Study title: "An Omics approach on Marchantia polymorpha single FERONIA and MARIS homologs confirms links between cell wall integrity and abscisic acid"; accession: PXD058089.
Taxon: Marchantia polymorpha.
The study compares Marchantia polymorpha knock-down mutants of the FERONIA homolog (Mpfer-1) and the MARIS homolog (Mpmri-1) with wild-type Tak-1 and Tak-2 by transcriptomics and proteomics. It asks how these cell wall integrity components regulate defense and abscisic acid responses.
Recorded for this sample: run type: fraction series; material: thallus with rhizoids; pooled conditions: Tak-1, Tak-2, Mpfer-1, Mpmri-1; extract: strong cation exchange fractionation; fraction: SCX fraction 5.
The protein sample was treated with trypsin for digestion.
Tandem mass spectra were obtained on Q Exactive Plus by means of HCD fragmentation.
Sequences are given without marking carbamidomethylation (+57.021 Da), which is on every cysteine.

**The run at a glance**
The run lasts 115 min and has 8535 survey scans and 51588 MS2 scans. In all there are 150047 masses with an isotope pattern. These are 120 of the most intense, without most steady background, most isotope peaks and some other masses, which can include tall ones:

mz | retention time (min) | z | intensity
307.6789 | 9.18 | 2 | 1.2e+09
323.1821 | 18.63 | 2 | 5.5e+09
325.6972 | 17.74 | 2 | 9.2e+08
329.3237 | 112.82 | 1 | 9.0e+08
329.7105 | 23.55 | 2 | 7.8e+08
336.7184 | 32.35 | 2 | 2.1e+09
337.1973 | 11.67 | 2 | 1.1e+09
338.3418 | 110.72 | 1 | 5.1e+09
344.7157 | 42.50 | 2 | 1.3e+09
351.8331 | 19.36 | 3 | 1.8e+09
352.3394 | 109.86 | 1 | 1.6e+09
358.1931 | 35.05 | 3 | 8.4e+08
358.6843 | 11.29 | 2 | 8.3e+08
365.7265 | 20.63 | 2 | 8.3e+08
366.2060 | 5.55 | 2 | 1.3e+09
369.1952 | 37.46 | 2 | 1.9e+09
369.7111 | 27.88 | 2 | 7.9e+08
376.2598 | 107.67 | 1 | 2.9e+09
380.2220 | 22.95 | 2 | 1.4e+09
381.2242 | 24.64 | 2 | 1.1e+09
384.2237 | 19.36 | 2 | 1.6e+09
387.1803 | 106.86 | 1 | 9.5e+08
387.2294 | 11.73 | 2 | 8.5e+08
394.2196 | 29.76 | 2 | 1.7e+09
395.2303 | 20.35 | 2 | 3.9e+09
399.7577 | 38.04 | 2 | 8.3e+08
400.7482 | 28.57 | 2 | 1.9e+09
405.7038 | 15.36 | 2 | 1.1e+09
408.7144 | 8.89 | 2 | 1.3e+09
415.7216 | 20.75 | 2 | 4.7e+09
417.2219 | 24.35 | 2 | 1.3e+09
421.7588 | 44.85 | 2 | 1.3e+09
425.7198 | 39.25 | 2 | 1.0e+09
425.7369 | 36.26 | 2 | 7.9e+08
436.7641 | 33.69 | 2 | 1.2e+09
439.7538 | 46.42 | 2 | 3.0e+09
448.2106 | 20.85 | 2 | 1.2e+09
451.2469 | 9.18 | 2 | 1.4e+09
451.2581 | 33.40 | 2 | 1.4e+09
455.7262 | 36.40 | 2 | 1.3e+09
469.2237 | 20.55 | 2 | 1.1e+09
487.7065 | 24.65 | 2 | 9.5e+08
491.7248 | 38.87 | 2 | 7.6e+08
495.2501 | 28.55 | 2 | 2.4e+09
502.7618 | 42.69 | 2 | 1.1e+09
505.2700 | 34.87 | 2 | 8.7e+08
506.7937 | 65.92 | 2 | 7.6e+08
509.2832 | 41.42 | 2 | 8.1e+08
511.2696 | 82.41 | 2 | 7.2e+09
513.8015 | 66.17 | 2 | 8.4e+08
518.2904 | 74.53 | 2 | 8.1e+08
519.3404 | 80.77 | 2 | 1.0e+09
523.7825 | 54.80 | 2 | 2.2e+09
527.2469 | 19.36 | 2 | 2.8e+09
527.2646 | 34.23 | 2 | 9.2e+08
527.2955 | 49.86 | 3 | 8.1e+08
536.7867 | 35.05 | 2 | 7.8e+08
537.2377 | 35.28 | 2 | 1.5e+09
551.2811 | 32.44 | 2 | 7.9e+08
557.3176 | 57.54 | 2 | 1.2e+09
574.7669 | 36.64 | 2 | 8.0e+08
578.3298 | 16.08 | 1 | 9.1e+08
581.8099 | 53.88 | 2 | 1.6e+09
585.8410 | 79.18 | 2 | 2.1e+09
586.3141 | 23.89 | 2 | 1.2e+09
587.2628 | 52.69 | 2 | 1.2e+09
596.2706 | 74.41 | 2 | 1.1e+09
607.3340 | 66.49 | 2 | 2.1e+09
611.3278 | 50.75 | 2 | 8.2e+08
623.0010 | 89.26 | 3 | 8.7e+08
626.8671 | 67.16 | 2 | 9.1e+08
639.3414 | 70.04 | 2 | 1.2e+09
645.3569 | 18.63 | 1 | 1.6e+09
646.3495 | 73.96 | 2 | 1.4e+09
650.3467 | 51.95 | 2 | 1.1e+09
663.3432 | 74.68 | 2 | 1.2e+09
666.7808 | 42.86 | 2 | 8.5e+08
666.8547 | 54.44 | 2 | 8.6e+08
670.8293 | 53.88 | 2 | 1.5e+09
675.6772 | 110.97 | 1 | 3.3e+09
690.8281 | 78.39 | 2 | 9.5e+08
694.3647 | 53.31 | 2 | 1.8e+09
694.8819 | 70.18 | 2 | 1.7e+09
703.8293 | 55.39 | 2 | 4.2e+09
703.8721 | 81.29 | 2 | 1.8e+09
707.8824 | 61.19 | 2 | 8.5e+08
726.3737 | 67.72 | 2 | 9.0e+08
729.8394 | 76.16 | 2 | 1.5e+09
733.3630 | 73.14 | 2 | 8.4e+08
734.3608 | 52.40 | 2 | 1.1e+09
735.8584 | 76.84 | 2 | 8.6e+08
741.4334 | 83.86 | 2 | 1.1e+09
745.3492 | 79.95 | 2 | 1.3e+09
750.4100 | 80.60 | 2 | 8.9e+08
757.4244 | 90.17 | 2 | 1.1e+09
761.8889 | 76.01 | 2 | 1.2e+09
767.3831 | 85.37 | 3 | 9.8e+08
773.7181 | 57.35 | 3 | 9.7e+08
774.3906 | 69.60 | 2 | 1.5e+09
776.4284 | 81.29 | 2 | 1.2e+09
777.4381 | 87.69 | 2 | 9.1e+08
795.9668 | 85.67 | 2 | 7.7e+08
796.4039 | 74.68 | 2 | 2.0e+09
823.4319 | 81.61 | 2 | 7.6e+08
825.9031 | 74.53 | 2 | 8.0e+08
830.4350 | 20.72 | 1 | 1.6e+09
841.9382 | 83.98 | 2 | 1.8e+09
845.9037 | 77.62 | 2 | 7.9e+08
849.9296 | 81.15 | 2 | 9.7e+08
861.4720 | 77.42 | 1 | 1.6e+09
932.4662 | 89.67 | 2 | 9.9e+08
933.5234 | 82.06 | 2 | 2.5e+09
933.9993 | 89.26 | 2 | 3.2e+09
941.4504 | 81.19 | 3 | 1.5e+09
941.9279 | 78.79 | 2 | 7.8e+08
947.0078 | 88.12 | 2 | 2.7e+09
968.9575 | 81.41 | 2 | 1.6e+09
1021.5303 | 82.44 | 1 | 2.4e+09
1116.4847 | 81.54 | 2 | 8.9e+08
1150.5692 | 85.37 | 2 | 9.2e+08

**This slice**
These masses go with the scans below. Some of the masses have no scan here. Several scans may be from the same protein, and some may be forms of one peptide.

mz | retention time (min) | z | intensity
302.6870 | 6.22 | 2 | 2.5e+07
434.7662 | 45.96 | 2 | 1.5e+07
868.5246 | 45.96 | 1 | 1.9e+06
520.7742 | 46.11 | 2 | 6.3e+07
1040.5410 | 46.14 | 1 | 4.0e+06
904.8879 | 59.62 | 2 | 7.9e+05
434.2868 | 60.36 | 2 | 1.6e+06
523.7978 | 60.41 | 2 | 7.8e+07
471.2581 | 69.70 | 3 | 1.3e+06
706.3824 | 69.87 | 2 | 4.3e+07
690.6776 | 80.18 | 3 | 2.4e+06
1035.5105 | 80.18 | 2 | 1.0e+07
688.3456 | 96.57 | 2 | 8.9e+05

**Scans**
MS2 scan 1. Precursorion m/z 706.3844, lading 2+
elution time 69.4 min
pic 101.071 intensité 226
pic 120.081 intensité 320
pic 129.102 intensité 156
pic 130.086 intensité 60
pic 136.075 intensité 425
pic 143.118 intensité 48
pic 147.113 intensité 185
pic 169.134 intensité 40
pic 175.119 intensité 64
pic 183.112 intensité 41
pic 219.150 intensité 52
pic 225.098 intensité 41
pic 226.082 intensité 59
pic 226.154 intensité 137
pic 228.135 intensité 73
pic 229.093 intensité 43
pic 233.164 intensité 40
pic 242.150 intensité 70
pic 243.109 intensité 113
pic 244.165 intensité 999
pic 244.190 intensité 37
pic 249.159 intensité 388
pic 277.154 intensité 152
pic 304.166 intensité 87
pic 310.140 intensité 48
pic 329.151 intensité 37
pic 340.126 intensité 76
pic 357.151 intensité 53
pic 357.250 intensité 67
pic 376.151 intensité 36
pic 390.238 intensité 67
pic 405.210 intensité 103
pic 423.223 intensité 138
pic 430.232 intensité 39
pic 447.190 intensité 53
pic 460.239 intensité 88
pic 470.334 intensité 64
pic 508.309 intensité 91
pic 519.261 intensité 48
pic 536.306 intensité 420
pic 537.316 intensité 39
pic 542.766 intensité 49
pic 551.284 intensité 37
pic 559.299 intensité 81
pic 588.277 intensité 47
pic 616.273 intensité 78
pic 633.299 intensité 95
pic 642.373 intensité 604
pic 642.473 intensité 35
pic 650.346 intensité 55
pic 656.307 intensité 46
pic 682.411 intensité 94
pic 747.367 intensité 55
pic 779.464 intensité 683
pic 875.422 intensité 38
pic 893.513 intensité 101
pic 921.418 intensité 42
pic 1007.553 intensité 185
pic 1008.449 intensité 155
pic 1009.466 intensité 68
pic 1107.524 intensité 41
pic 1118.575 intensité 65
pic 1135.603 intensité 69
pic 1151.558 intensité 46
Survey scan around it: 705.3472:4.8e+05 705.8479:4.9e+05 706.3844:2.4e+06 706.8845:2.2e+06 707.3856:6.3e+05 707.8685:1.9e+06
Assignment: YLQNNPPDLIPK (confident, 99%)
Protein: Acetylornithine deacetylase (AXG93_3017s1080, A0A176WGG1)
Explained peaks:
pic 101.071 intensité 226 "Q immonium"
pic 120.081 intensité 320 "unknown"
pic 129.102 intensité 156 "y1-H2O"
pic 130.086 intensité 60 "y1-NH3"
pic 136.075 intensité 425 "Y immonium"
pic 143.118 intensité 48 "unknown"
pic 147.113 intensité 185 "y1"
pic 169.134 intensité 40 "unknown"
pic 175.119 intensité 64 "unknown"
pic 183.112 intensité 41 "unknown"
pic 219.150 intensité 52 "unknown"
pic 225.098 intensité 41 "unknown"
pic 226.082 intensité 59 "unknown"
pic 226.154 intensité 137 "y2-H2O"
pic 228.135 intensité 73 "unknown"
pic 229.093 intensité 43 "internal-NN"
pic 233.164 intensité 40 "unknown"
pic 242.150 intensité 70 "internal-LQ"
pic 243.109 intensité 113 "internal-QN"
pic 244.165 intensité 999 "y2"
pic 244.190 intensité 37 "unknown"
pic 249.159 intensité 388 "a2"
pic 277.154 intensité 152 "b2"
pic 304.166 intensité 87 "unknown"
pic 310.140 intensité 48 "internal-PPD"
pic 329.151 intensité 37 "unknown"
pic 340.126 intensité 76 "unknown"
pic 357.151 intensité 53 "internal-QNN"
pic 357.250 intensité 67 "y3"
pic 376.151 intensité 36 "unknown"
pic 390.238 intensité 67 "y7 2+"
pic 405.210 intensité 103 "b3"
pic 423.223 intensité 138 "internal-PPDL"
pic 430.232 intensité 39 "unknown"
pic 447.190 intensité 53 "unknown"
pic 460.239 intensité 88 "unknown"
pic 470.334 intensité 64 "y4"
pic 508.309 intensité 91 "unknown"
pic 519.261 intensité 48 "b4"
pic 536.306 intensité 420 "internal-PPDLI"
pic 537.316 intensité 39 "unknown"
pic 542.766 intensité 49 "unknown"
pic 551.284 intensité 37 "unknown"
pic 559.299 intensité 81 "y10-H2O 2+"
pic 588.277 intensité 47 "unknown"
pic 616.273 intensité 78 "b5-NH3"
pic 633.299 intensité 95 "b5"
pic 642.373 intensité 604 "unknown"
pic 642.473 intensité 35 "unknown"
pic 650.346 intensité 55 "unknown"
pic 656.307 intensité 46 "unknown"
pic 682.411 intensité 94 "y6"
pic 747.367 intensité 55 "unknown"
pic 779.464 intensité 683 "y7"
pic 875.422 intensité 38 "unknown"
pic 893.513 intensité 101 "y8"
pic 921.418 intensité 42 "unknown"
pic 1007.553 intensité 185 "y9"
pic 1008.449 intensité 155 "unknown"
pic 1009.466 intensité 68 "unknown"
pic 1107.524 intensité 41 "unknown"
pic 1118.575 intensité 65 "y10-NH3"
pic 1135.603 intensité 69 "y10"
pic 1151.558 intensité 46 "b10-NH3"

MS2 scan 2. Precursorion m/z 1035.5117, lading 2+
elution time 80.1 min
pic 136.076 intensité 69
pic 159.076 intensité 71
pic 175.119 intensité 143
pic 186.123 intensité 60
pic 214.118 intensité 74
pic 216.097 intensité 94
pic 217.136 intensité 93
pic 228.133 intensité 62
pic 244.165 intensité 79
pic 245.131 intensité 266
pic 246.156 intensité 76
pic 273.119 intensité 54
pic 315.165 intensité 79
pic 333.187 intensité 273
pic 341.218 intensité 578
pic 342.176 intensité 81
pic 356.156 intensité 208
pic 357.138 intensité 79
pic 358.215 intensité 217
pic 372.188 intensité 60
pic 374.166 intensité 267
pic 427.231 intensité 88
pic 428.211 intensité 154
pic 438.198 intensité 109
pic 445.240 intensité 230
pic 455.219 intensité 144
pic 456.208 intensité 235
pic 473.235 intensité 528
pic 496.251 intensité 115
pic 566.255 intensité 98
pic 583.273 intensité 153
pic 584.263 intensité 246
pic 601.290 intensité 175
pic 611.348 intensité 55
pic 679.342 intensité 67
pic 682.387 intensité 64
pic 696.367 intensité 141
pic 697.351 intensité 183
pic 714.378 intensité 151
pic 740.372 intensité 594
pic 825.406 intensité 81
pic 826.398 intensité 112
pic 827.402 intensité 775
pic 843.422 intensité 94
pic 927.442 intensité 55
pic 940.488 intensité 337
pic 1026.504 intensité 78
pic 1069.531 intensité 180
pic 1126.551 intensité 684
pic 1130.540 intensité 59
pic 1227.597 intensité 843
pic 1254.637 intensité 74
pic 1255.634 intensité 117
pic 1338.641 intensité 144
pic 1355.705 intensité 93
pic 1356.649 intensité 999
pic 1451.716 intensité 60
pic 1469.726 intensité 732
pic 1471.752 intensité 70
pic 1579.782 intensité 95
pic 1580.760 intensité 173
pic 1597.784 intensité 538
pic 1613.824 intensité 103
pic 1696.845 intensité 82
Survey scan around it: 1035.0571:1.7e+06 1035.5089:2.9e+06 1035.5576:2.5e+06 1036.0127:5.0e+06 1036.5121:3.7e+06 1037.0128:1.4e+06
Assignment: TGTNVQLETGEISPFYSAR (confident, 99%)
Protein: Malectin-like domain-containing protein (Mp_5g23240, A0AAF6BLE3)
Explained peaks:
pic 136.076 intensité 69 "Y immonium"
pic 159.076 intensité 71 "b2"
pic 175.119 intensité 143 "y1"
pic 186.123 intensité 60 "internal-NV-CO"
pic 214.118 intensité 74 "internal-NV"
pic 216.097 intensité 94 "internal-TN"
pic 217.136 intensité 93 "unknown"
pic 228.133 intensité 62 "internal-VQ"
pic 244.165 intensité 79 "unknown"
pic 245.131 intensité 266 "unknown"
pic 246.156 intensité 76 "y2"
pic 273.119 intensité 54 "internal-GTN"
pic 315.165 intensité 79 "internal-TNV"
pic 333.187 intensité 273 "y3"
pic 341.218 intensité 578 "unknown"
pic 342.176 intensité 81 "internal-NVQ"
pic 356.156 intensité 208 "b4-H2O"
pic 357.138 intensité 79 "b4-NH3"
pic 358.215 intensité 217 "unknown"
pic 372.188 intensité 60 "internal-GTNV"
pic 374.166 intensité 267 "b4"
pic 427.231 intensité 88 "unknown"
pic 428.211 intensité 154 "unknown"
pic 438.198 intensité 109 "unknown"
pic 445.240 intensité 230 "a5"
pic 455.219 intensité 144 "unknown"
pic 456.208 intensité 235 "b5-NH3"
pic 473.235 intensité 528 "b5"
pic 496.251 intensité 115 "y4"
pic 566.255 intensité 98 "unknown"
pic 583.273 intensité 153 "unknown"
pic 584.263 intensité 246 "b6-NH3"
pic 601.290 intensité 175 "b6"
pic 611.348 intensité 55 "unknown"
pic 679.342 intensité 67 "unknown"
pic 682.387 intensité 64 "unknown"
pic 696.367 intensité 141 "b7-H2O"
pic 697.351 intensité 183 "b7-NH3"
pic 714.378 intensité 151 "b7"
pic 740.372 intensité 594 "y6"
pic 825.406 intensité 81 "b8-H2O"
pic 826.398 intensité 112 "b8-NH3"
pic 827.402 intensité 775 "y7"
pic 843.422 intensité 94 "b8"
pic 927.442 intensité 55 "b9-NH3"
pic 940.488 intensité 337 "y8"
pic 1026.504 intensité 78 "parent-H2O 2+"
pic 1069.531 intensité 180 "y9"
pic 1126.551 intensité 684 "y10"
pic 1130.540 intensité 59 "b11"
pic 1227.597 intensité 843 "y11"
pic 1254.637 intensité 74 "unknown"
pic 1255.634 intensité 117 "unknown"
pic 1338.641 intensité 144 "y12-H2O"
pic 1355.705 intensité 93 "unknown"
pic 1356.649 intensité 999 "y12"
pic 1451.716 intensité 60 "y13-H2O"
pic 1469.726 intensité 732 "y13"
pic 1471.752 intensité 70 "unknown"
pic 1579.782 intensité 95 "y14-H2O"
pic 1580.760 intensité 173 "y14-NH3"
pic 1597.784 intensité 538 "y14"
pic 1613.824 intensité 103 "unknown"
pic 1696.845 intensité 82 "y15"
Probable co-eluting peptide: MIIVGSITGNSNTVAGNVPPK, 2+, precursor 1035.06. Ions: y2 (244.165), b2 (245.131), y3 (341.218), b3 (358.215), y6 (611.348), y7 (682.387), y13 (1254.637)

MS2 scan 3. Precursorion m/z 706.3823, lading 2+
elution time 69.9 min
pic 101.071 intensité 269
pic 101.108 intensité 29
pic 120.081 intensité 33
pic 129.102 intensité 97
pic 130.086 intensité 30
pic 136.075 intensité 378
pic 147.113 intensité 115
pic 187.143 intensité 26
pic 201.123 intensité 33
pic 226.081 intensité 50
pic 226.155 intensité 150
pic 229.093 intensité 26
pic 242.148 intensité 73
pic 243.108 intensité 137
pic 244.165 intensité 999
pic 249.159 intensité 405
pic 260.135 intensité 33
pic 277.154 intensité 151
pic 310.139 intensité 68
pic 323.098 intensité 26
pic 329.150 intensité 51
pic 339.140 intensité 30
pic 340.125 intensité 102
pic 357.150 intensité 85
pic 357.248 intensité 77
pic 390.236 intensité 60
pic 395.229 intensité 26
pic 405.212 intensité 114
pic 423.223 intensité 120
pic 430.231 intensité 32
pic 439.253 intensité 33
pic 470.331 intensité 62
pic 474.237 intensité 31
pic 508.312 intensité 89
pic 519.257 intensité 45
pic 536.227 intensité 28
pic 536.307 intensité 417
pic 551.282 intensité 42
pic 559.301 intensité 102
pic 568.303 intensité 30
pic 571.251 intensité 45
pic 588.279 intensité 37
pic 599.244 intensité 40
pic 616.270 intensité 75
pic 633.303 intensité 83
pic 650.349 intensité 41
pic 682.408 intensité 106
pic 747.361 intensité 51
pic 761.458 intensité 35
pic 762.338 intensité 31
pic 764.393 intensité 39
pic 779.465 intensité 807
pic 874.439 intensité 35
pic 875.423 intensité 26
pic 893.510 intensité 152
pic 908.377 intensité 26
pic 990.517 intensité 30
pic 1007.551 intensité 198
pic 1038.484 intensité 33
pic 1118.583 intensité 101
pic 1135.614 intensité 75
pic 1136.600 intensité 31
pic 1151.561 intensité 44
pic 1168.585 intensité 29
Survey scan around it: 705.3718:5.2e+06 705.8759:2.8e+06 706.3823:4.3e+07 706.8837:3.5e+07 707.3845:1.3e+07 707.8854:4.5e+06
Same precursor as scan 1. The peaks in common include scan 1's y3, y4, y6, y7, y7 2+, y8, y9 and y10.
Assignment: YLQNNPPDLIPK (confident, 99%)
Protein: Acetylornithine deacetylase (AXG93_3017s1080, A0A176WGG1)
Explained peaks:
pic 101.071 intensité 269 "Q immonium"
pic 101.108 intensité 29 "K immonium"
pic 120.081 intensité 33 "unknown"
pic 129.102 intensité 97 "y1-H2O"
pic 130.086 intensité 30 "y1-NH3"
pic 136.075 intensité 378 "Y immonium"
pic 147.113 intensité 115 "y1"
pic 187.143 intensité 26 "unknown"
pic 201.123 intensité 33 "unknown"
pic 226.081 intensité 50 "unknown"
pic 226.155 intensité 150 "y2-H2O"
pic 229.093 intensité 26 "internal-NN"
pic 242.148 intensité 73 "internal-LQ"
pic 243.108 intensité 137 "internal-QN"
pic 244.165 intensité 999 "y2"
pic 249.159 intensité 405 "a2"
pic 260.135 intensité 33 "unknown"
pic 277.154 intensité 151 "b2"
pic 310.139 intensité 68 "internal-PPD"
pic 323.098 intensité 26 "unknown"
pic 329.150 intensité 51 "unknown"
pic 339.140 intensité 30 "unknown"
pic 340.125 intensité 102 "unknown"
pic 357.150 intensité 85 "internal-QNN"
pic 357.248 intensité 77 "y3"
pic 390.236 intensité 60 "y7 2+"
pic 395.229 intensité 26 "unknown"
pic 405.212 intensité 114 "b3"
pic 423.223 intensité 120 "internal-PPDL"
pic 430.231 intensité 32 "unknown"
pic 439.253 intensité 33 "internal-PDLI"
pic 470.331 intensité 62 "y4"
pic 474.237 intensité 31 "unknown"
pic 508.312 intensité 89 "unknown"
pic 519.257 intensité 45 "b4"
pic 536.227 intensité 28 "unknown"
pic 536.307 intensité 417 "internal-PPDLI"
pic 551.282 intensité 42 "unknown"
pic 559.301 intensité 102 "y10-H2O 2+"
pic 568.303 intensité 30 "y10 2+"
pic 571.251 intensité 45 "unknown"
pic 588.279 intensité 37 "unknown"
pic 599.244 intensité 40 "unknown"
pic 616.270 intensité 75 "b5-NH3"
pic 633.303 intensité 83 "b5"
pic 650.349 intensité 41 "unknown"
pic 682.408 intensité 106 "y6"
pic 747.361 intensité 51 "unknown"
pic 761.458 intensité 35 "y7-H2O"
pic 762.338 intensité 31 "unknown"
pic 764.393 intensité 39 "unknown"
pic 779.465 intensité 807 "y7"
pic 874.439 intensité 35 "unknown"
pic 875.423 intensité 26 "unknown"
pic 893.510 intensité 152 "y8"
pic 908.377 intensité 26 "unknown"
pic 990.517 intensité 30 "y9-NH3"
pic 1007.551 intensité 198 "y9"
pic 1038.484 intensité 33 "b9-NH3"
pic 1118.583 intensité 101 "y10-NH3"
pic 1135.614 intensité 75 "y10"
pic 1136.600 intensité 31 "unknown"
pic 1151.561 intensité 44 "b10-NH3"
pic 1168.585 intensité 29 "b10"

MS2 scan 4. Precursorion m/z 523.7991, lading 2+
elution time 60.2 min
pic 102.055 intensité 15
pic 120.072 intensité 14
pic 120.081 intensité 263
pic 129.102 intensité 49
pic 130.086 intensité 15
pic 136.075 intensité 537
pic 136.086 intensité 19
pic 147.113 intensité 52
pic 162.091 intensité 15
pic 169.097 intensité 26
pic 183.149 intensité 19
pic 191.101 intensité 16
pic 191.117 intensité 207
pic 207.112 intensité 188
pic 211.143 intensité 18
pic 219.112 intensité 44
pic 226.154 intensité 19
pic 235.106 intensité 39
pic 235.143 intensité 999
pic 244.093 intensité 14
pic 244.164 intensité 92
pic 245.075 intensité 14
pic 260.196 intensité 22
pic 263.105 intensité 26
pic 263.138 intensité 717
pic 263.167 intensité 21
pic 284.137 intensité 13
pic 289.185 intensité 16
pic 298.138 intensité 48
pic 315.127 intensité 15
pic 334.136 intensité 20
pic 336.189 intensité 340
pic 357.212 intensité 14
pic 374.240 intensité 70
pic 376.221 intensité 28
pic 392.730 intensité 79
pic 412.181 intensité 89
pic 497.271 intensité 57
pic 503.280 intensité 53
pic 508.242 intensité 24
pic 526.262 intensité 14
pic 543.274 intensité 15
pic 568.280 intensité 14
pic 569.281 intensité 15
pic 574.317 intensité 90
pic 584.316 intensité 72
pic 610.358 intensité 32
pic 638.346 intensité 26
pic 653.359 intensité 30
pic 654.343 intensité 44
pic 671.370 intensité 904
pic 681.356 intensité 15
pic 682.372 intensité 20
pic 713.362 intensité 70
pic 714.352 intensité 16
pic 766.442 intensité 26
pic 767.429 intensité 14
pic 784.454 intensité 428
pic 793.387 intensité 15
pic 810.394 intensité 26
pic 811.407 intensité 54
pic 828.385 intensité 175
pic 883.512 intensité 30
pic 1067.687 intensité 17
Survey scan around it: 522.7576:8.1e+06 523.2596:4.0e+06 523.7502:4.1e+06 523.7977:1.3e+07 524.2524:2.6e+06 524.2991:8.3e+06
Assignment: YVLPAENLK (confident, 99%)
Protein: Acetylornithine deacetylase (AXG93_3017s1080, A0A176WGG1)
Explained peaks:
pic 102.055 intensité 15 "E immonium"
pic 120.072 intensité 14 "unknown"
pic 120.081 intensité 263 "unknown"
pic 129.102 intensité 49 "y1-H2O"
pic 130.086 intensité 15 "y1-NH3"
pic 136.075 intensité 537 "Y immonium"
pic 136.086 intensité 19 "unknown"
pic 147.113 intensité 52 "y1"
pic 162.091 intensité 15 "unknown"
pic 169.097 intensité 26 "internal-PA"
pic 183.149 intensité 19 "internal-LP-CO"
pic 191.101 intensité 16 "unknown"
pic 191.117 intensité 207 "unknown"
pic 207.112 intensité 188 "unknown"
pic 211.143 intensité 18 "internal-LP"
pic 219.112 intensité 44 "unknown"
pic 226.154 intensité 19 "unknown"
pic 235.106 intensité 39 "unknown"
pic 235.143 intensité 999 "a2"
pic 244.093 intensité 14 "internal-EN"
pic 244.164 intensité 92 "unknown"
pic 245.075 intensité 14 "unknown"
pic 260.196 intensité 22 "y2"
pic 263.105 intensité 26 "unknown"
pic 263.138 intensité 717 "b2"
pic 263.167 intensité 21 "unknown"
pic 284.137 intensité 13 "unknown"
pic 289.185 intensité 16 "unknown"
pic 298.138 intensité 48 "internal-PAE"
pic 315.127 intensité 15 "internal-AEN"
pic 334.136 intensité 20 "unknown"
pic 336.189 intensité 340 "y6 2+"
pic 357.212 intensité 14 "y3-NH3"
pic 374.240 intensité 70 "y3"
pic 376.221 intensité 28 "b3"
pic 392.730 intensité 79 "y7 2+"
pic 412.181 intensité 89 "internal-PAEN"
pic 497.271 intensité 57 "unknown"
pic 503.280 intensité 53 "y4"
pic 508.242 intensité 24 "unknown"
pic 526.262 intensité 14 "unknown"
pic 543.274 intensité 15 "unknown"
pic 568.280 intensité 14 "unknown"
pic 569.281 intensité 15 "unknown"
pic 574.317 intensité 90 "y5"
pic 584.316 intensité 72 "unknown"
pic 610.358 intensité 32 "unknown"
pic 638.346 intensité 26 "unknown"
pic 653.359 intensité 30 "y6-H2O"
pic 654.343 intensité 44 "y6-NH3"
pic 671.370 intensité 904 "y6"
pic 681.356 intensité 15 "unknown"
pic 682.372 intensité 20 "unknown"
pic 713.362 intensité 70 "unknown"
pic 714.352 intensité 16 "unknown"
pic 766.442 intensité 26 "y7-H2O"
pic 767.429 intensité 14 "y7-NH3"
pic 784.454 intensité 428 "y7"
pic 793.387 intensité 15 "unknown"
pic 810.394 intensité 26 "unknown"
pic 811.407 intensité 54 "unknown"
pic 828.385 intensité 175 "unknown"
pic 883.512 intensité 30 "unknown"
pic 1067.687 intensité 17 "unknown"

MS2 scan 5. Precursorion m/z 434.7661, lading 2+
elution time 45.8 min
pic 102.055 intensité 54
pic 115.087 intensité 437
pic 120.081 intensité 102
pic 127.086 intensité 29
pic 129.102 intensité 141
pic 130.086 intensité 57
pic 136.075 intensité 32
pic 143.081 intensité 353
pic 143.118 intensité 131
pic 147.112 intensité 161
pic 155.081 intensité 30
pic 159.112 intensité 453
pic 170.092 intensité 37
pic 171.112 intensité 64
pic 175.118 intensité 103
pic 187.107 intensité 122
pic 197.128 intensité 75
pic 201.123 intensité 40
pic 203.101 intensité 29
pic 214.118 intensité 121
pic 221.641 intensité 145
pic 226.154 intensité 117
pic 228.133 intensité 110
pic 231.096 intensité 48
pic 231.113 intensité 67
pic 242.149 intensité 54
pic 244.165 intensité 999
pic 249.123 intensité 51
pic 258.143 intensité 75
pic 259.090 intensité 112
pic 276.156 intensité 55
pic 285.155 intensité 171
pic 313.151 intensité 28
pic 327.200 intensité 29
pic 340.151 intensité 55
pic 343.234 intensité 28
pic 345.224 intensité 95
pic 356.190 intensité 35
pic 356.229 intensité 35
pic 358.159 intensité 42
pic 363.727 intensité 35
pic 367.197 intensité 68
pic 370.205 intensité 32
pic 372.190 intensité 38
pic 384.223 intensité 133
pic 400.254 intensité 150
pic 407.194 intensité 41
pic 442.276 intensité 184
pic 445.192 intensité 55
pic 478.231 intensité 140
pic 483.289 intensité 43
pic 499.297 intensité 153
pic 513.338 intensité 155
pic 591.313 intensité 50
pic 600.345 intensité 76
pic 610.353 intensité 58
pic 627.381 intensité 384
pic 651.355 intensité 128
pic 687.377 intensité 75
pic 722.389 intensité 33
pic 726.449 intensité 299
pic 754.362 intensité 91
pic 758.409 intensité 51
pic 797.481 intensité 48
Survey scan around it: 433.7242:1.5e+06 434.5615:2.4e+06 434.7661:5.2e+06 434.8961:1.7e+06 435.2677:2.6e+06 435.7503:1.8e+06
Assignment: AAVNLGVPK (confident, 99%)
Protein: O-methyltransferase domain-containing protein (AXG93_1474s1040, A0A176WA84)
Explained peaks:
pic 102.055 intensité 54 "unknown"
pic 115.087 intensité 437 "a2"
pic 120.081 intensité 102 "unknown"
pic 127.086 intensité 29 "unknown"
pic 129.102 intensité 141 "y1-H2O"
pic 130.086 intensité 57 "y1-NH3"
pic 136.075 intensité 32 "unknown"
pic 143.081 intensité 353 "b2"
pic 143.118 intensité 131 "internal-AV-CO"
pic 147.112 intensité 161 "y1"
pic 155.081 intensité 30 "unknown"
pic 159.112 intensité 453 "unknown"
pic 170.092 intensité 37 "unknown"
pic 171.112 intensité 64 "internal-AV"
pic 175.118 intensité 103 "unknown"
pic 187.107 intensité 122 "unknown"
pic 197.128 intensité 75 "internal-VP"
pic 201.123 intensité 40 "unknown"
pic 203.101 intensité 29 "unknown"
pic 214.118 intensité 121 "internal-VN"
pic 221.641 intensité 145 "unknown"
pic 226.154 intensité 117 "y2-H2O"
pic 228.133 intensité 110 "internal-NL"
pic 231.096 intensité 48 "unknown"
pic 231.113 intensité 67 "unknown"
pic 242.149 intensité 54 "b3"
pic 244.165 intensité 999 "y2"
pic 249.123 intensité 51 "unknown"
pic 258.143 intensité 75 "unknown"
pic 259.090 intensité 112 "unknown"
pic 276.156 intensité 55 "unknown"
pic 285.155 intensité 171 "internal-AVN"
pic 313.151 intensité 28 "unknown"
pic 327.200 intensité 29 "internal-VNL"
pic 340.151 intensité 55 "unknown"
pic 343.234 intensité 28 "y3"
pic 345.224 intensité 95 "unknown"
pic 356.190 intensité 35 "b4"
pic 356.229 intensité 35 "unknown"
pic 358.159 intensité 42 "unknown"
pic 363.727 intensité 35 "y7 2+"
pic 367.197 intensité 68 "unknown"
pic 370.205 intensité 32 "unknown"
pic 372.190 intensité 38 "unknown"
pic 384.223 intensité 133 "internal-VNLG"
pic 400.254 intensité 150 "y4"
pic 407.194 intensité 41 "unknown"
pic 442.276 intensité 184 "unknown"
pic 445.192 intensité 55 "unknown"
pic 478.231 intensité 140 "unknown"
pic 483.289 intensité 43 "unknown"
pic 499.297 intensité 153 "unknown"
pic 513.338 intensité 155 "y5"
pic 591.313 intensité 50 "unknown"
pic 600.345 intensité 76 "unknown"
pic 610.353 intensité 58 "y6-NH3"
pic 627.381 intensité 384 "y6"
pic 651.355 intensité 128 "unknown"
pic 687.377 intensité 75 "unknown"
pic 722.389 intensité 33 "unknown"
pic 726.449 intensité 299 "y7"
pic 754.362 intensité 91 "unknown"
pic 758.409 intensité 51 "unknown"
pic 797.481 intensité 48 "y8"

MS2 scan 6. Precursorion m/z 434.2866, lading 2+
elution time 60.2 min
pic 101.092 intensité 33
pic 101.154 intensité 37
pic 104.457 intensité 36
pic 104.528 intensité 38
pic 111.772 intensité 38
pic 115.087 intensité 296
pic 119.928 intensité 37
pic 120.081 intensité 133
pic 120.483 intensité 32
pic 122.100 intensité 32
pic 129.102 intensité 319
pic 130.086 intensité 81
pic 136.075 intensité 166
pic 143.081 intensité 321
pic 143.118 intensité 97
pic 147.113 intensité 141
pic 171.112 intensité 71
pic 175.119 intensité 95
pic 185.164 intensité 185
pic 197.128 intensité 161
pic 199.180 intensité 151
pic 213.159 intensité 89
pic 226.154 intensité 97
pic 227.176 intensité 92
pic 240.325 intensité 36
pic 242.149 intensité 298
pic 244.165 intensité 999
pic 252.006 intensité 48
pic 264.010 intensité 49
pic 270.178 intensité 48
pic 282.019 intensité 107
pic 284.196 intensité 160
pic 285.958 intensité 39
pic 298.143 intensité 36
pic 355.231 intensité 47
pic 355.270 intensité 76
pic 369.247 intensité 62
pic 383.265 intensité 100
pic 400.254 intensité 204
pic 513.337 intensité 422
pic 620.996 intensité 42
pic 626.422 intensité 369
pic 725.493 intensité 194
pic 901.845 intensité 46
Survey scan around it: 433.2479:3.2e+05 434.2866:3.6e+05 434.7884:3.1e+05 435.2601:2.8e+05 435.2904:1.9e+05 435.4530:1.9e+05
Assignment: AAVLLGVPK (confident, 99%)
Protein: a variant or close relative of O-methyltransferase domain-containing protein (AXG93_1474s1040, A0A176WA84)
Explained peaks:
pic 101.092 intensité 33 "unknown"
pic 101.154 intensité 37 "unknown"
pic 104.457 intensité 36 "unknown"
pic 104.528 intensité 38 "unknown"
pic 111.772 intensité 38 "unknown"
pic 115.087 intensité 296 "a2"
pic 119.928 intensité 37 "unknown"
pic 120.081 intensité 133 "unknown"
pic 120.483 intensité 32 "unknown"
pic 122.100 intensité 32 "unknown"
pic 129.102 intensité 319 "y1-H2O"
pic 130.086 intensité 81 "y1-NH3"
pic 136.075 intensité 166 "unknown"
pic 143.081 intensité 321 "b2"
pic 143.118 intensité 97 "internal-AV-CO"
pic 147.113 intensité 141 "y1"
pic 171.112 intensité 71 "internal-AV"
pic 175.119 intensité 95 "unknown"
pic 185.164 intensité 185 "internal-VL-CO"
pic 197.128 intensité 161 "internal-VP"
pic 199.180 intensité 151 "internal-LL-CO"
pic 213.159 intensité 89 "internal-VL"
pic 226.154 intensité 97 "y2-H2O"
pic 227.176 intensité 92 "internal-LL"
pic 240.325 intensité 36 "unknown"
pic 242.149 intensité 298 "b3"
pic 244.165 intensité 999 "y2"
pic 252.006 intensité 48 "unknown"
pic 264.010 intensité 49 "unknown"
pic 270.178 intensité 48 "internal-LGV"
pic 282.019 intensité 107 "unknown"
pic 284.196 intensité 160 "internal-AVL"
pic 285.958 intensité 39 "unknown"
pic 298.143 intensité 36 "unknown"
pic 355.231 intensité 47 "b4"
pic 355.270 intensité 76 "unknown"
pic 369.247 intensité 62 "unknown"
pic 383.265 intensité 100 "internal-VLLG"
pic 400.254 intensité 204 "y4"
pic 513.337 intensité 422 "y5"
pic 620.996 intensité 42 "unknown"
pic 626.422 intensité 369 "y6"
pic 725.493 intensité 194 "y7"
pic 901.845 intensité 46 "unknown"

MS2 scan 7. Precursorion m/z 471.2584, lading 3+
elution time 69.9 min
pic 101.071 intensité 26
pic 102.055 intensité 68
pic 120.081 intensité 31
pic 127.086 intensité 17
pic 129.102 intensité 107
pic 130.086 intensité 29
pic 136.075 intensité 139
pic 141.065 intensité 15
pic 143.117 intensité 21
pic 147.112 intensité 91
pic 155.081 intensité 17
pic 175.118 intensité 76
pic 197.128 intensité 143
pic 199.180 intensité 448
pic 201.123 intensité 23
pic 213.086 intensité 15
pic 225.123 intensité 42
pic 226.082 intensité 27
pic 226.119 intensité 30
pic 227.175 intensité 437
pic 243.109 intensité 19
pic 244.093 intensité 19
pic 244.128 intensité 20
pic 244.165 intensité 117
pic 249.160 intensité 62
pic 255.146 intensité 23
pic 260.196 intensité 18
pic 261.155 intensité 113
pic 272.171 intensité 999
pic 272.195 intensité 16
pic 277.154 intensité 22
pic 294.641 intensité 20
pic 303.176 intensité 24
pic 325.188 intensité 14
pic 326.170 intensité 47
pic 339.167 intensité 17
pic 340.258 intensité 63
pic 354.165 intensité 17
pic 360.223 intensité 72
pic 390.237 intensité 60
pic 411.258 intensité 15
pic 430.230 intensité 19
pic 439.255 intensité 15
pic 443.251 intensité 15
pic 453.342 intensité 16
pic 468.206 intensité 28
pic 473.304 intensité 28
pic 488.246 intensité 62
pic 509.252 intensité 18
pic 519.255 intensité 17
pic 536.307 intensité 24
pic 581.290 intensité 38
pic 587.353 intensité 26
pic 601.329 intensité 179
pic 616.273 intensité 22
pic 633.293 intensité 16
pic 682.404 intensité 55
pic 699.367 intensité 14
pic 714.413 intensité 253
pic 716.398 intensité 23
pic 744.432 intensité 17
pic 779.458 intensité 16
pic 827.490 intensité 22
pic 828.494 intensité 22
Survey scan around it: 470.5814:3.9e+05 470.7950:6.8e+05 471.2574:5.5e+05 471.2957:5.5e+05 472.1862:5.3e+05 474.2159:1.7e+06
The same neutral mass as scan 1, in a different charge state and at about the same time. The peaks in common include that scan's b2, b4, b5, y1, y2, y6, y7 and y7 2+.
Assignment: YLQNNPPDLIPK (fairly confident, 90%)
Protein: Acetylornithine deacetylase (AXG93_3017s1080, A0A176WGG1)
Explained peaks:
pic 101.071 intensité 26 "Q immonium"
pic 102.055 intensité 68 "unknown"
pic 120.081 intensité 31 "unknown"
pic 127.086 intensité 17 "unknown"
pic 129.102 intensité 107 "y1-H2O"
pic 130.086 intensité 29 "y1-NH3"
pic 136.075 intensité 139 "Y immonium"
pic 141.065 intensité 15 "unknown"
pic 143.117 intensité 21 "unknown"
pic 147.112 intensité 91 "y1"
pic 155.081 intensité 17 "unknown"
pic 175.118 intensité 76 "unknown"
pic 197.128 intensité 143 "unknown"
pic 199.180 intensité 448 "unknown"
pic 201.123 intensité 23 "unknown"
pic 213.086 intensité 15 "unknown"
pic 225.123 intensité 42 "unknown"
pic 226.082 intensité 27 "unknown"
pic 226.119 intensité 30 "unknown"
pic 227.175 intensité 437 "unknown"
pic 243.109 intensité 19 "unknown"
pic 244.093 intensité 19 "unknown"
pic 244.128 intensité 20 "unknown"
pic 244.165 intensité 117 "y2"
pic 249.160 intensité 62 "a2"
pic 255.146 intensité 23 "unknown"
pic 260.196 intensité 18 "unknown"
pic 261.155 intensité 113 "unknown"
pic 272.171 intensité 999 "unknown"
pic 272.195 intensité 16 "unknown"
pic 277.154 intensité 22 "b2"
pic 294.641 intensité 20 "unknown"
pic 303.176 intensité 24 "unknown"
pic 325.188 intensité 14 "unknown"
pic 326.170 intensité 47 "unknown"
pic 339.167 intensité 17 "unknown"
pic 340.258 intensité 63 "unknown"
pic 354.165 intensité 17 "unknown"
pic 360.223 intensité 72 "unknown"
pic 390.237 intensité 60 "y7 2+"
pic 411.258 intensité 15 "unknown"
pic 430.230 intensité 19 "unknown"
pic 439.255 intensité 15 "unknown"
pic 443.251 intensité 15 "unknown"
pic 453.342 intensité 16 "unknown"
pic 468.206 intensité 28 "unknown"
pic 473.304 intensité 28 "unknown"
pic 488.246 intensité 62 "unknown"
pic 509.252 intensité 18 "unknown"
pic 519.255 intensité 17 "b4"
pic 536.307 intensité 24 "unknown"
pic 581.290 intensité 38 "unknown"
pic 587.353 intensité 26 "unknown"
pic 601.329 intensité 179 "unknown"
pic 616.273 intensité 22 "b5-NH3"
pic 633.293 intensité 16 "b5"
pic 682.404 intensité 55 "y6"
pic 699.367 intensité 14 "unknown"
pic 714.413 intensité 253 "unknown"
pic 716.398 intensité 23 "unknown"
pic 744.432 intensité 17 "unknown"
pic 779.458 intensité 16 "y7"
pic 827.490 intensité 22 "unknown"
pic 828.494 intensité 22 "unknown"
Probable co-eluting peptide: LLILTDPR, 2+, precursor 470.80. Ions: y1 (175.118), b2 (227.175), y2 (272.171), b3 (340.258), b4 (453.342), y4 (488.246), y5 (601.329), y6 (714.413), y7 (827.490)

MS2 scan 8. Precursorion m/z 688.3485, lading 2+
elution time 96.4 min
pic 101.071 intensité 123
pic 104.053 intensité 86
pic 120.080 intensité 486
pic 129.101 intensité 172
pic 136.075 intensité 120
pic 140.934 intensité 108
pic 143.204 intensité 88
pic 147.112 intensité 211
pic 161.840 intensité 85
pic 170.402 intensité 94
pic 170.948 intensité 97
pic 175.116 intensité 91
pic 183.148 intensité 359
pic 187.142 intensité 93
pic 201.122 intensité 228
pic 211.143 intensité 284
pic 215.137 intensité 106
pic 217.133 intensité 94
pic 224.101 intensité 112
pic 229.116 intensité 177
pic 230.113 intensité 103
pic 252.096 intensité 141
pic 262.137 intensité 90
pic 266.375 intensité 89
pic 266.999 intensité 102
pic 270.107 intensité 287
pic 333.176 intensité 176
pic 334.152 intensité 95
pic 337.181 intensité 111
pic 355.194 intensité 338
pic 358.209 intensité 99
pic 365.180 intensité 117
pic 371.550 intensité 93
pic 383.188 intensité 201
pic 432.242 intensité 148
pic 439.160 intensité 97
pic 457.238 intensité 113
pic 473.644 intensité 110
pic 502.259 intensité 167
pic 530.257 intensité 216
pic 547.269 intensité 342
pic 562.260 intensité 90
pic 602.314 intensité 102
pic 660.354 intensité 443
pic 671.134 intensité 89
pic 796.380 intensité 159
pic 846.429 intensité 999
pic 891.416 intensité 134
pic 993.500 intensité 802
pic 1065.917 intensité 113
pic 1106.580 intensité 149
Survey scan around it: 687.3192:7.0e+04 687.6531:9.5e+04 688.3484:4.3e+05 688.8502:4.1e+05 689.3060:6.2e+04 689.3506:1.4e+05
Assignment: N[Deamidated]GPLFWIDVADK (confident, 98%)
Protein: Acetylornithine deacetylase (AXG93_3017s1080, A0A176WGG1)
Explained peaks:
pic 101.071 intensité 123 "unknown"
pic 104.053 intensité 86 "unknown"
pic 120.080 intensité 486 "F immonium"
pic 129.101 intensité 172 "y1-H2O"
pic 136.075 intensité 120 "unknown"
pic 140.934 intensité 108 "unknown"
pic 143.204 intensité 88 "unknown"
pic 147.112 intensité 211 "y1"
pic 161.840 intensité 85 "unknown"
pic 170.402 intensité 94 "unknown"
pic 170.948 intensité 97 "unknown"
pic 175.116 intensité 91 "unknown"
pic 183.148 intensité 359 "internal-PL-CO"
pic 187.142 intensité 93 "unknown"
pic 201.122 intensité 228 "internal-ID-CO"
pic 211.143 intensité 284 "internal-PL"
pic 215.137 intensité 106 "unknown"
pic 217.133 intensité 94 "unknown"
pic 224.101 intensité 112 "unknown"
pic 229.116 intensité 177 "internal-ID"
pic 230.113 intensité 103 "unknown"
pic 252.096 intensité 141 "b3-H2O"
pic 262.137 intensité 90 "y2"
pic 266.375 intensité 89 "unknown"
pic 266.999 intensité 102 "unknown"
pic 270.107 intensité 287 "b3"
pic 333.176 intensité 176 "y3"
pic 334.152 intensité 95 "internal-FW"
pic 337.181 intensité 111 "unknown"
pic 355.194 intensité 338 "a4"
pic 358.209 intensité 99 "internal-PLF"
pic 365.180 intensité 117 "b4-H2O"
pic 371.550 intensité 93 "unknown"
pic 383.188 intensité 201 "b4"
pic 432.242 intensité 148 "y4"
pic 439.160 intensité 97 "unknown"
pic 457.238 intensité 113 "unknown"
pic 473.644 intensité 110 "unknown"
pic 502.259 intensité 167 "a5"
pic 530.257 intensité 216 "b5"
pic 547.269 intensité 342 "y5"
pic 562.260 intensité 90 "internal-FWID"
pic 602.314 intensité 102 "y10 2+"
pic 660.354 intensité 443 "y6"
pic 671.134 intensité 89 "unknown"
pic 796.380 intensité 159 "unknown"
pic 846.429 intensité 999 "y7"
pic 891.416 intensité 134 "unknown"
pic 993.500 intensité 802 "y8"
pic 1065.917 intensité 113 "unknown"
pic 1106.580 intensité 149 "y9"

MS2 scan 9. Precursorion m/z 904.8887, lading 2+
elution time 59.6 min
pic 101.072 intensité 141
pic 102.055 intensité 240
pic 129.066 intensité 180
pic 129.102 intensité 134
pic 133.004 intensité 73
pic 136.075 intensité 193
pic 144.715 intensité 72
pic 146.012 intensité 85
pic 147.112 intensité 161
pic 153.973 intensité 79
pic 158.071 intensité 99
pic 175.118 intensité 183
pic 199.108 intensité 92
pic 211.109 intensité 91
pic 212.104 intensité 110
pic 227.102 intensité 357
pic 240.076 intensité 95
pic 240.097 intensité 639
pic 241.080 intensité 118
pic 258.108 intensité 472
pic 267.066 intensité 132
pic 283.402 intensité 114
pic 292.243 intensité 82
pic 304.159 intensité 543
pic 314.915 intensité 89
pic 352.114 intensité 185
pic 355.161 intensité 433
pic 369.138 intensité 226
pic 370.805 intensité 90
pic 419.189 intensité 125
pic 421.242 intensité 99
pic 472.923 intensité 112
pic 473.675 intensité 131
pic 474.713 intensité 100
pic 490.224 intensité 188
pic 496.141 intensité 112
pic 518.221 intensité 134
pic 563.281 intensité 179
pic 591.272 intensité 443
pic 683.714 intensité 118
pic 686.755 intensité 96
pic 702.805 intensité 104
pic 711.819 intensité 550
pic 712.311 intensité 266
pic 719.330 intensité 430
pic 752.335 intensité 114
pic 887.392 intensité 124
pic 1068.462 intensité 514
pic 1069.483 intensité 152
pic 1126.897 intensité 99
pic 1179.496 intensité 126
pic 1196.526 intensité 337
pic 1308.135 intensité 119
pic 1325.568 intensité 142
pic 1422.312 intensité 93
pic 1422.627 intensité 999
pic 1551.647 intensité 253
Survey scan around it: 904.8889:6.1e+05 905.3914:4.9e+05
Assignment: EQEPEQYWQTADER (confident, 99%)
Protein: Uncharacterized protein (AXG93_3524s1100, A0A176WTC6)
Explained peaks:
pic 101.072 intensité 141 "Q immonium"
pic 102.055 intensité 240 "a1"
pic 129.066 intensité 180 "unknown"
pic 129.102 intensité 134 "unknown"
pic 133.004 intensité 73 "unknown"
pic 136.075 intensité 193 "Y immonium"
pic 144.715 intensité 72 "unknown"
pic 146.012 intensité 85 "unknown"
pic 147.112 intensité 161 "unknown"
pic 153.973 intensité 79 "unknown"
pic 158.071 intensité 99 "unknown"
pic 175.118 intensité 183 "y1"
pic 199.108 intensité 92 "internal-EP-CO"
pic 211.109 intensité 91 "unknown"
pic 212.104 intensité 110 "unknown"
pic 227.102 intensité 357 "internal-EP"
pic 240.076 intensité 95 "unknown"
pic 240.097 intensité 639 "b2-H2O"
pic 241.080 intensité 118 "b2-NH3"
pic 258.108 intensité 472 "b2"
pic 267.066 intensité 132 "unknown"
pic 283.402 intensité 114 "unknown"
pic 292.243 intensité 82 "unknown"
pic 304.159 intensité 543 "y2"
pic 314.915 intensité 89 "unknown"
pic 352.114 intensité 185 "unknown"
pic 355.161 intensité 433 "internal-QEP"
pic 369.138 intensité 226 "b3-H2O"
pic 370.805 intensité 90 "unknown"
pic 419.189 intensité 125 "y3"
pic 421.242 intensité 99 "unknown"
pic 472.923 intensité 112 "unknown"
pic 473.675 intensité 131 "unknown"
pic 474.713 intensité 100 "unknown"
pic 490.224 intensité 188 "y4"
pic 496.141 intensité 112 "unknown"
pic 518.221 intensité 134 "internal-PEQY"
pic 563.281 intensité 179 "unknown"
pic 591.272 intensité 443 "y5"
pic 683.714 intensité 118 "unknown"
pic 686.755 intensité 96 "unknown"
pic 702.805 intensité 104 "y11-H2O 2+"
pic 711.819 intensité 550 "y11 2+"
pic 712.311 intensité 266 "unknown"
pic 719.330 intensité 430 "y6"
pic 752.335 intensité 114 "unknown"
pic 887.392 intensité 124 "y7-H2O"
pic 1068.462 intensité 514 "y8"
pic 1069.483 intensité 152 "unknown"
pic 1126.897 intensité 99 "unknown"
pic 1179.496 intensité 126 "y9-NH3"
pic 1196.526 intensité 337 "y9"
pic 1308.135 intensité 119 "unknown"
pic 1325.568 intensité 142 "y10"
pic 1422.312 intensité 93 "unknown"
pic 1422.627 intensité 999 "y11"
pic 1551.647 intensité 253 "y12"

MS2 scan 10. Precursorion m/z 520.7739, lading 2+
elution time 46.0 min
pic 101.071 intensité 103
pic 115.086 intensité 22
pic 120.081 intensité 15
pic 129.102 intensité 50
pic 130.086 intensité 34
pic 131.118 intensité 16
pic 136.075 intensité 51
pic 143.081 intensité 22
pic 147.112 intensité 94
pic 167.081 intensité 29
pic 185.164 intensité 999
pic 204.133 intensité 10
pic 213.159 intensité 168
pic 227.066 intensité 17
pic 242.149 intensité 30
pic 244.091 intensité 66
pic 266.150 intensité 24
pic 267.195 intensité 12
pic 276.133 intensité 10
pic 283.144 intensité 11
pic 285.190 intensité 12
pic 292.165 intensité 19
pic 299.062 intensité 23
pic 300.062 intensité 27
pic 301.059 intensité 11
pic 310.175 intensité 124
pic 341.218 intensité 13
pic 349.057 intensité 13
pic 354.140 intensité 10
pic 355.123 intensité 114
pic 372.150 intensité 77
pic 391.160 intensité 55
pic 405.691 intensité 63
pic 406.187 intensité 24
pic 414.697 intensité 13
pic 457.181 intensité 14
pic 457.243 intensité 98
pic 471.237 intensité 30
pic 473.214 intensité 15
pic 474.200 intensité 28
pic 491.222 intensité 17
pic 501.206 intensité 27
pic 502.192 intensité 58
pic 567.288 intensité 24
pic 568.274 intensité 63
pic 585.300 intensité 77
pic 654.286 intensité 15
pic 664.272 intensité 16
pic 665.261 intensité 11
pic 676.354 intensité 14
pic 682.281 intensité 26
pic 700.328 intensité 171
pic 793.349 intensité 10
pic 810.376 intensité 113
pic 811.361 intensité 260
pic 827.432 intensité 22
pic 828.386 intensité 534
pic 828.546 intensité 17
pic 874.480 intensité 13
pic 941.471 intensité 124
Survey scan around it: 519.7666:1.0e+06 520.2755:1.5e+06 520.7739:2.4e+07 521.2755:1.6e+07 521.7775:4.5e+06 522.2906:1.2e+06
Assignment: VIQDQFYK (confident, 99%)
Protein: Acetylornithine deacetylase (AXG93_3017s1080, A0A176WGG1)
Explained peaks:
pic 101.071 intensité 103 "Q immonium"
pic 115.086 intensité 22 "unknown"
pic 120.081 intensité 15 "F immonium"
pic 129.102 intensité 50 "y1-H2O"
pic 130.086 intensité 34 "y1-NH3"
pic 131.118 intensité 16 "unknown"
pic 136.075 intensité 51 "Y immonium"
pic 143.081 intensité 22 "unknown"
pic 147.112 intensité 94 "y1"
pic 167.081 intensité 29 "unknown"
pic 185.164 intensité 999 "a2"
pic 204.133 intensité 10 "unknown"
pic 213.159 intensité 168 "b2"
pic 227.066 intensité 17 "unknown"
pic 242.149 intensité 30 "internal-IQ"
pic 244.091 intensité 66 "internal-QD"
pic 266.150 intensité 24 "unknown"
pic 267.195 intensité 12 "unknown"
pic 276.133 intensité 10 "internal-QF"
pic 283.144 intensité 11 "unknown"
pic 285.190 intensité 12 "unknown"
pic 292.165 intensité 19 "y2-H2O"
pic 299.062 intensité 23 "unknown"
pic 300.062 intensité 27 "unknown"
pic 301.059 intensité 11 "unknown"
pic 310.175 intensité 124 "y2"
pic 341.218 intensité 13 "b3"
pic 349.057 intensité 13 "unknown"
pic 354.140 intensité 10 "unknown"
pic 355.123 intensité 114 "unknown"
pic 372.150 intensité 77 "internal-QDQ"
pic 391.160 intensité 55 "internal-DQF"
pic 405.691 intensité 63 "y6-H2O 2+"
pic 406.187 intensité 24 "y6-NH3 2+"
pic 414.697 intensité 13 "y6 2+"
pic 457.181 intensité 14 "unknown"
pic 457.243 intensité 98 "y3"
pic 471.237 intensité 30 "y7 2+"
pic 473.214 intensité 15 "unknown"
pic 474.200 intensité 28 "unknown"
pic 491.222 intensité 17 "unknown"
pic 501.206 intensité 27 "unknown"
pic 502.192 intensité 58 "unknown"
pic 567.288 intensité 24 "y4-H2O"
pic 568.274 intensité 63 "y4-NH3"
pic 585.300 intensité 77 "y4"
pic 654.286 intensité 15 "unknown"
pic 664.272 intensité 16 "unknown"
pic 665.261 intensité 11 "unknown"
pic 676.354 intensité 14 "unknown"
pic 682.281 intensité 26 "unknown"
pic 700.328 intensité 171 "y5"
pic 793.349 intensité 10 "unknown"
pic 810.376 intensité 113 "y6-H2O"
pic 811.361 intensité 260 "y6-NH3"
pic 827.432 intensité 22 "unknown"
pic 828.386 intensité 534 "y6"
pic 828.546 intensité 17 "unknown"
pic 874.480 intensité 13 "unknown"
pic 941.471 intensité 124 "y7"

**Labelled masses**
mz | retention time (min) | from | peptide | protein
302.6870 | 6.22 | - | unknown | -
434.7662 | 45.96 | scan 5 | AAVNLGVPK | O-methyltransferase domain-containing protein (A0A176WA84)
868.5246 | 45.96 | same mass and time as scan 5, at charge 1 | AAVNLGVPK | O-methyltransferase domain-containing protein (A0A176WA84)
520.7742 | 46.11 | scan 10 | VIQDQFYK | Acetylornithine deacetylase (A0A176WGG1)
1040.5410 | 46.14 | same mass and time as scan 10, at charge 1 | VIQDQFYK | Acetylornithine deacetylase (A0A176WGG1)
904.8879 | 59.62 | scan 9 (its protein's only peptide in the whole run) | EQEPEQYWQTADER | Uncharacterized protein (A0A176WTC6) (rests on one peptide)
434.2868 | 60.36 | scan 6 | AAVLLGVPK | a variant or close relative of O-methyltransferase domain-containing protein (A0A176WA84)
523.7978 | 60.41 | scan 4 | YVLPAENLK | Acetylornithine deacetylase (A0A176WGG1)
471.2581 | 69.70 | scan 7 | YLQNNPPDLIPK | Acetylornithine deacetylase (A0A176WGG1)
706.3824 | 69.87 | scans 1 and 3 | YLQNNPPDLIPK | Acetylornithine deacetylase (A0A176WGG1)
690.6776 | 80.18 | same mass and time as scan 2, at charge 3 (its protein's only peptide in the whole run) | TGTNVQLETGEISPFYSAR | Malectin-like domain-containing protein (A0AAF6BLE3) (rests on one peptide)
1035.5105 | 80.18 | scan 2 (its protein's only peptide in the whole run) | TGTNVQLETGEISPFYSAR | Malectin-like domain-containing protein (A0AAF6BLE3) (rests on one peptide)
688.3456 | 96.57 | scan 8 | N[Deamidated]GPLFWIDVADK | Acetylornithine deacetylase (A0A176WGG1)

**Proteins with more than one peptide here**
- Scans 1, 3, 4, 7, 8 and 10: 4 peptides of Acetylornithine deacetylase (AXG93_3017s1080, A0A176WGG1). These scans cover residues 27-38, 184-195, 237-244 and 326-334 of its 433 residues.
- Scans 5 and 6: 2 peptides of O-methyltransferase domain-containing protein (AXG93_1474s1040, A0A176WA84) or of its close relatives.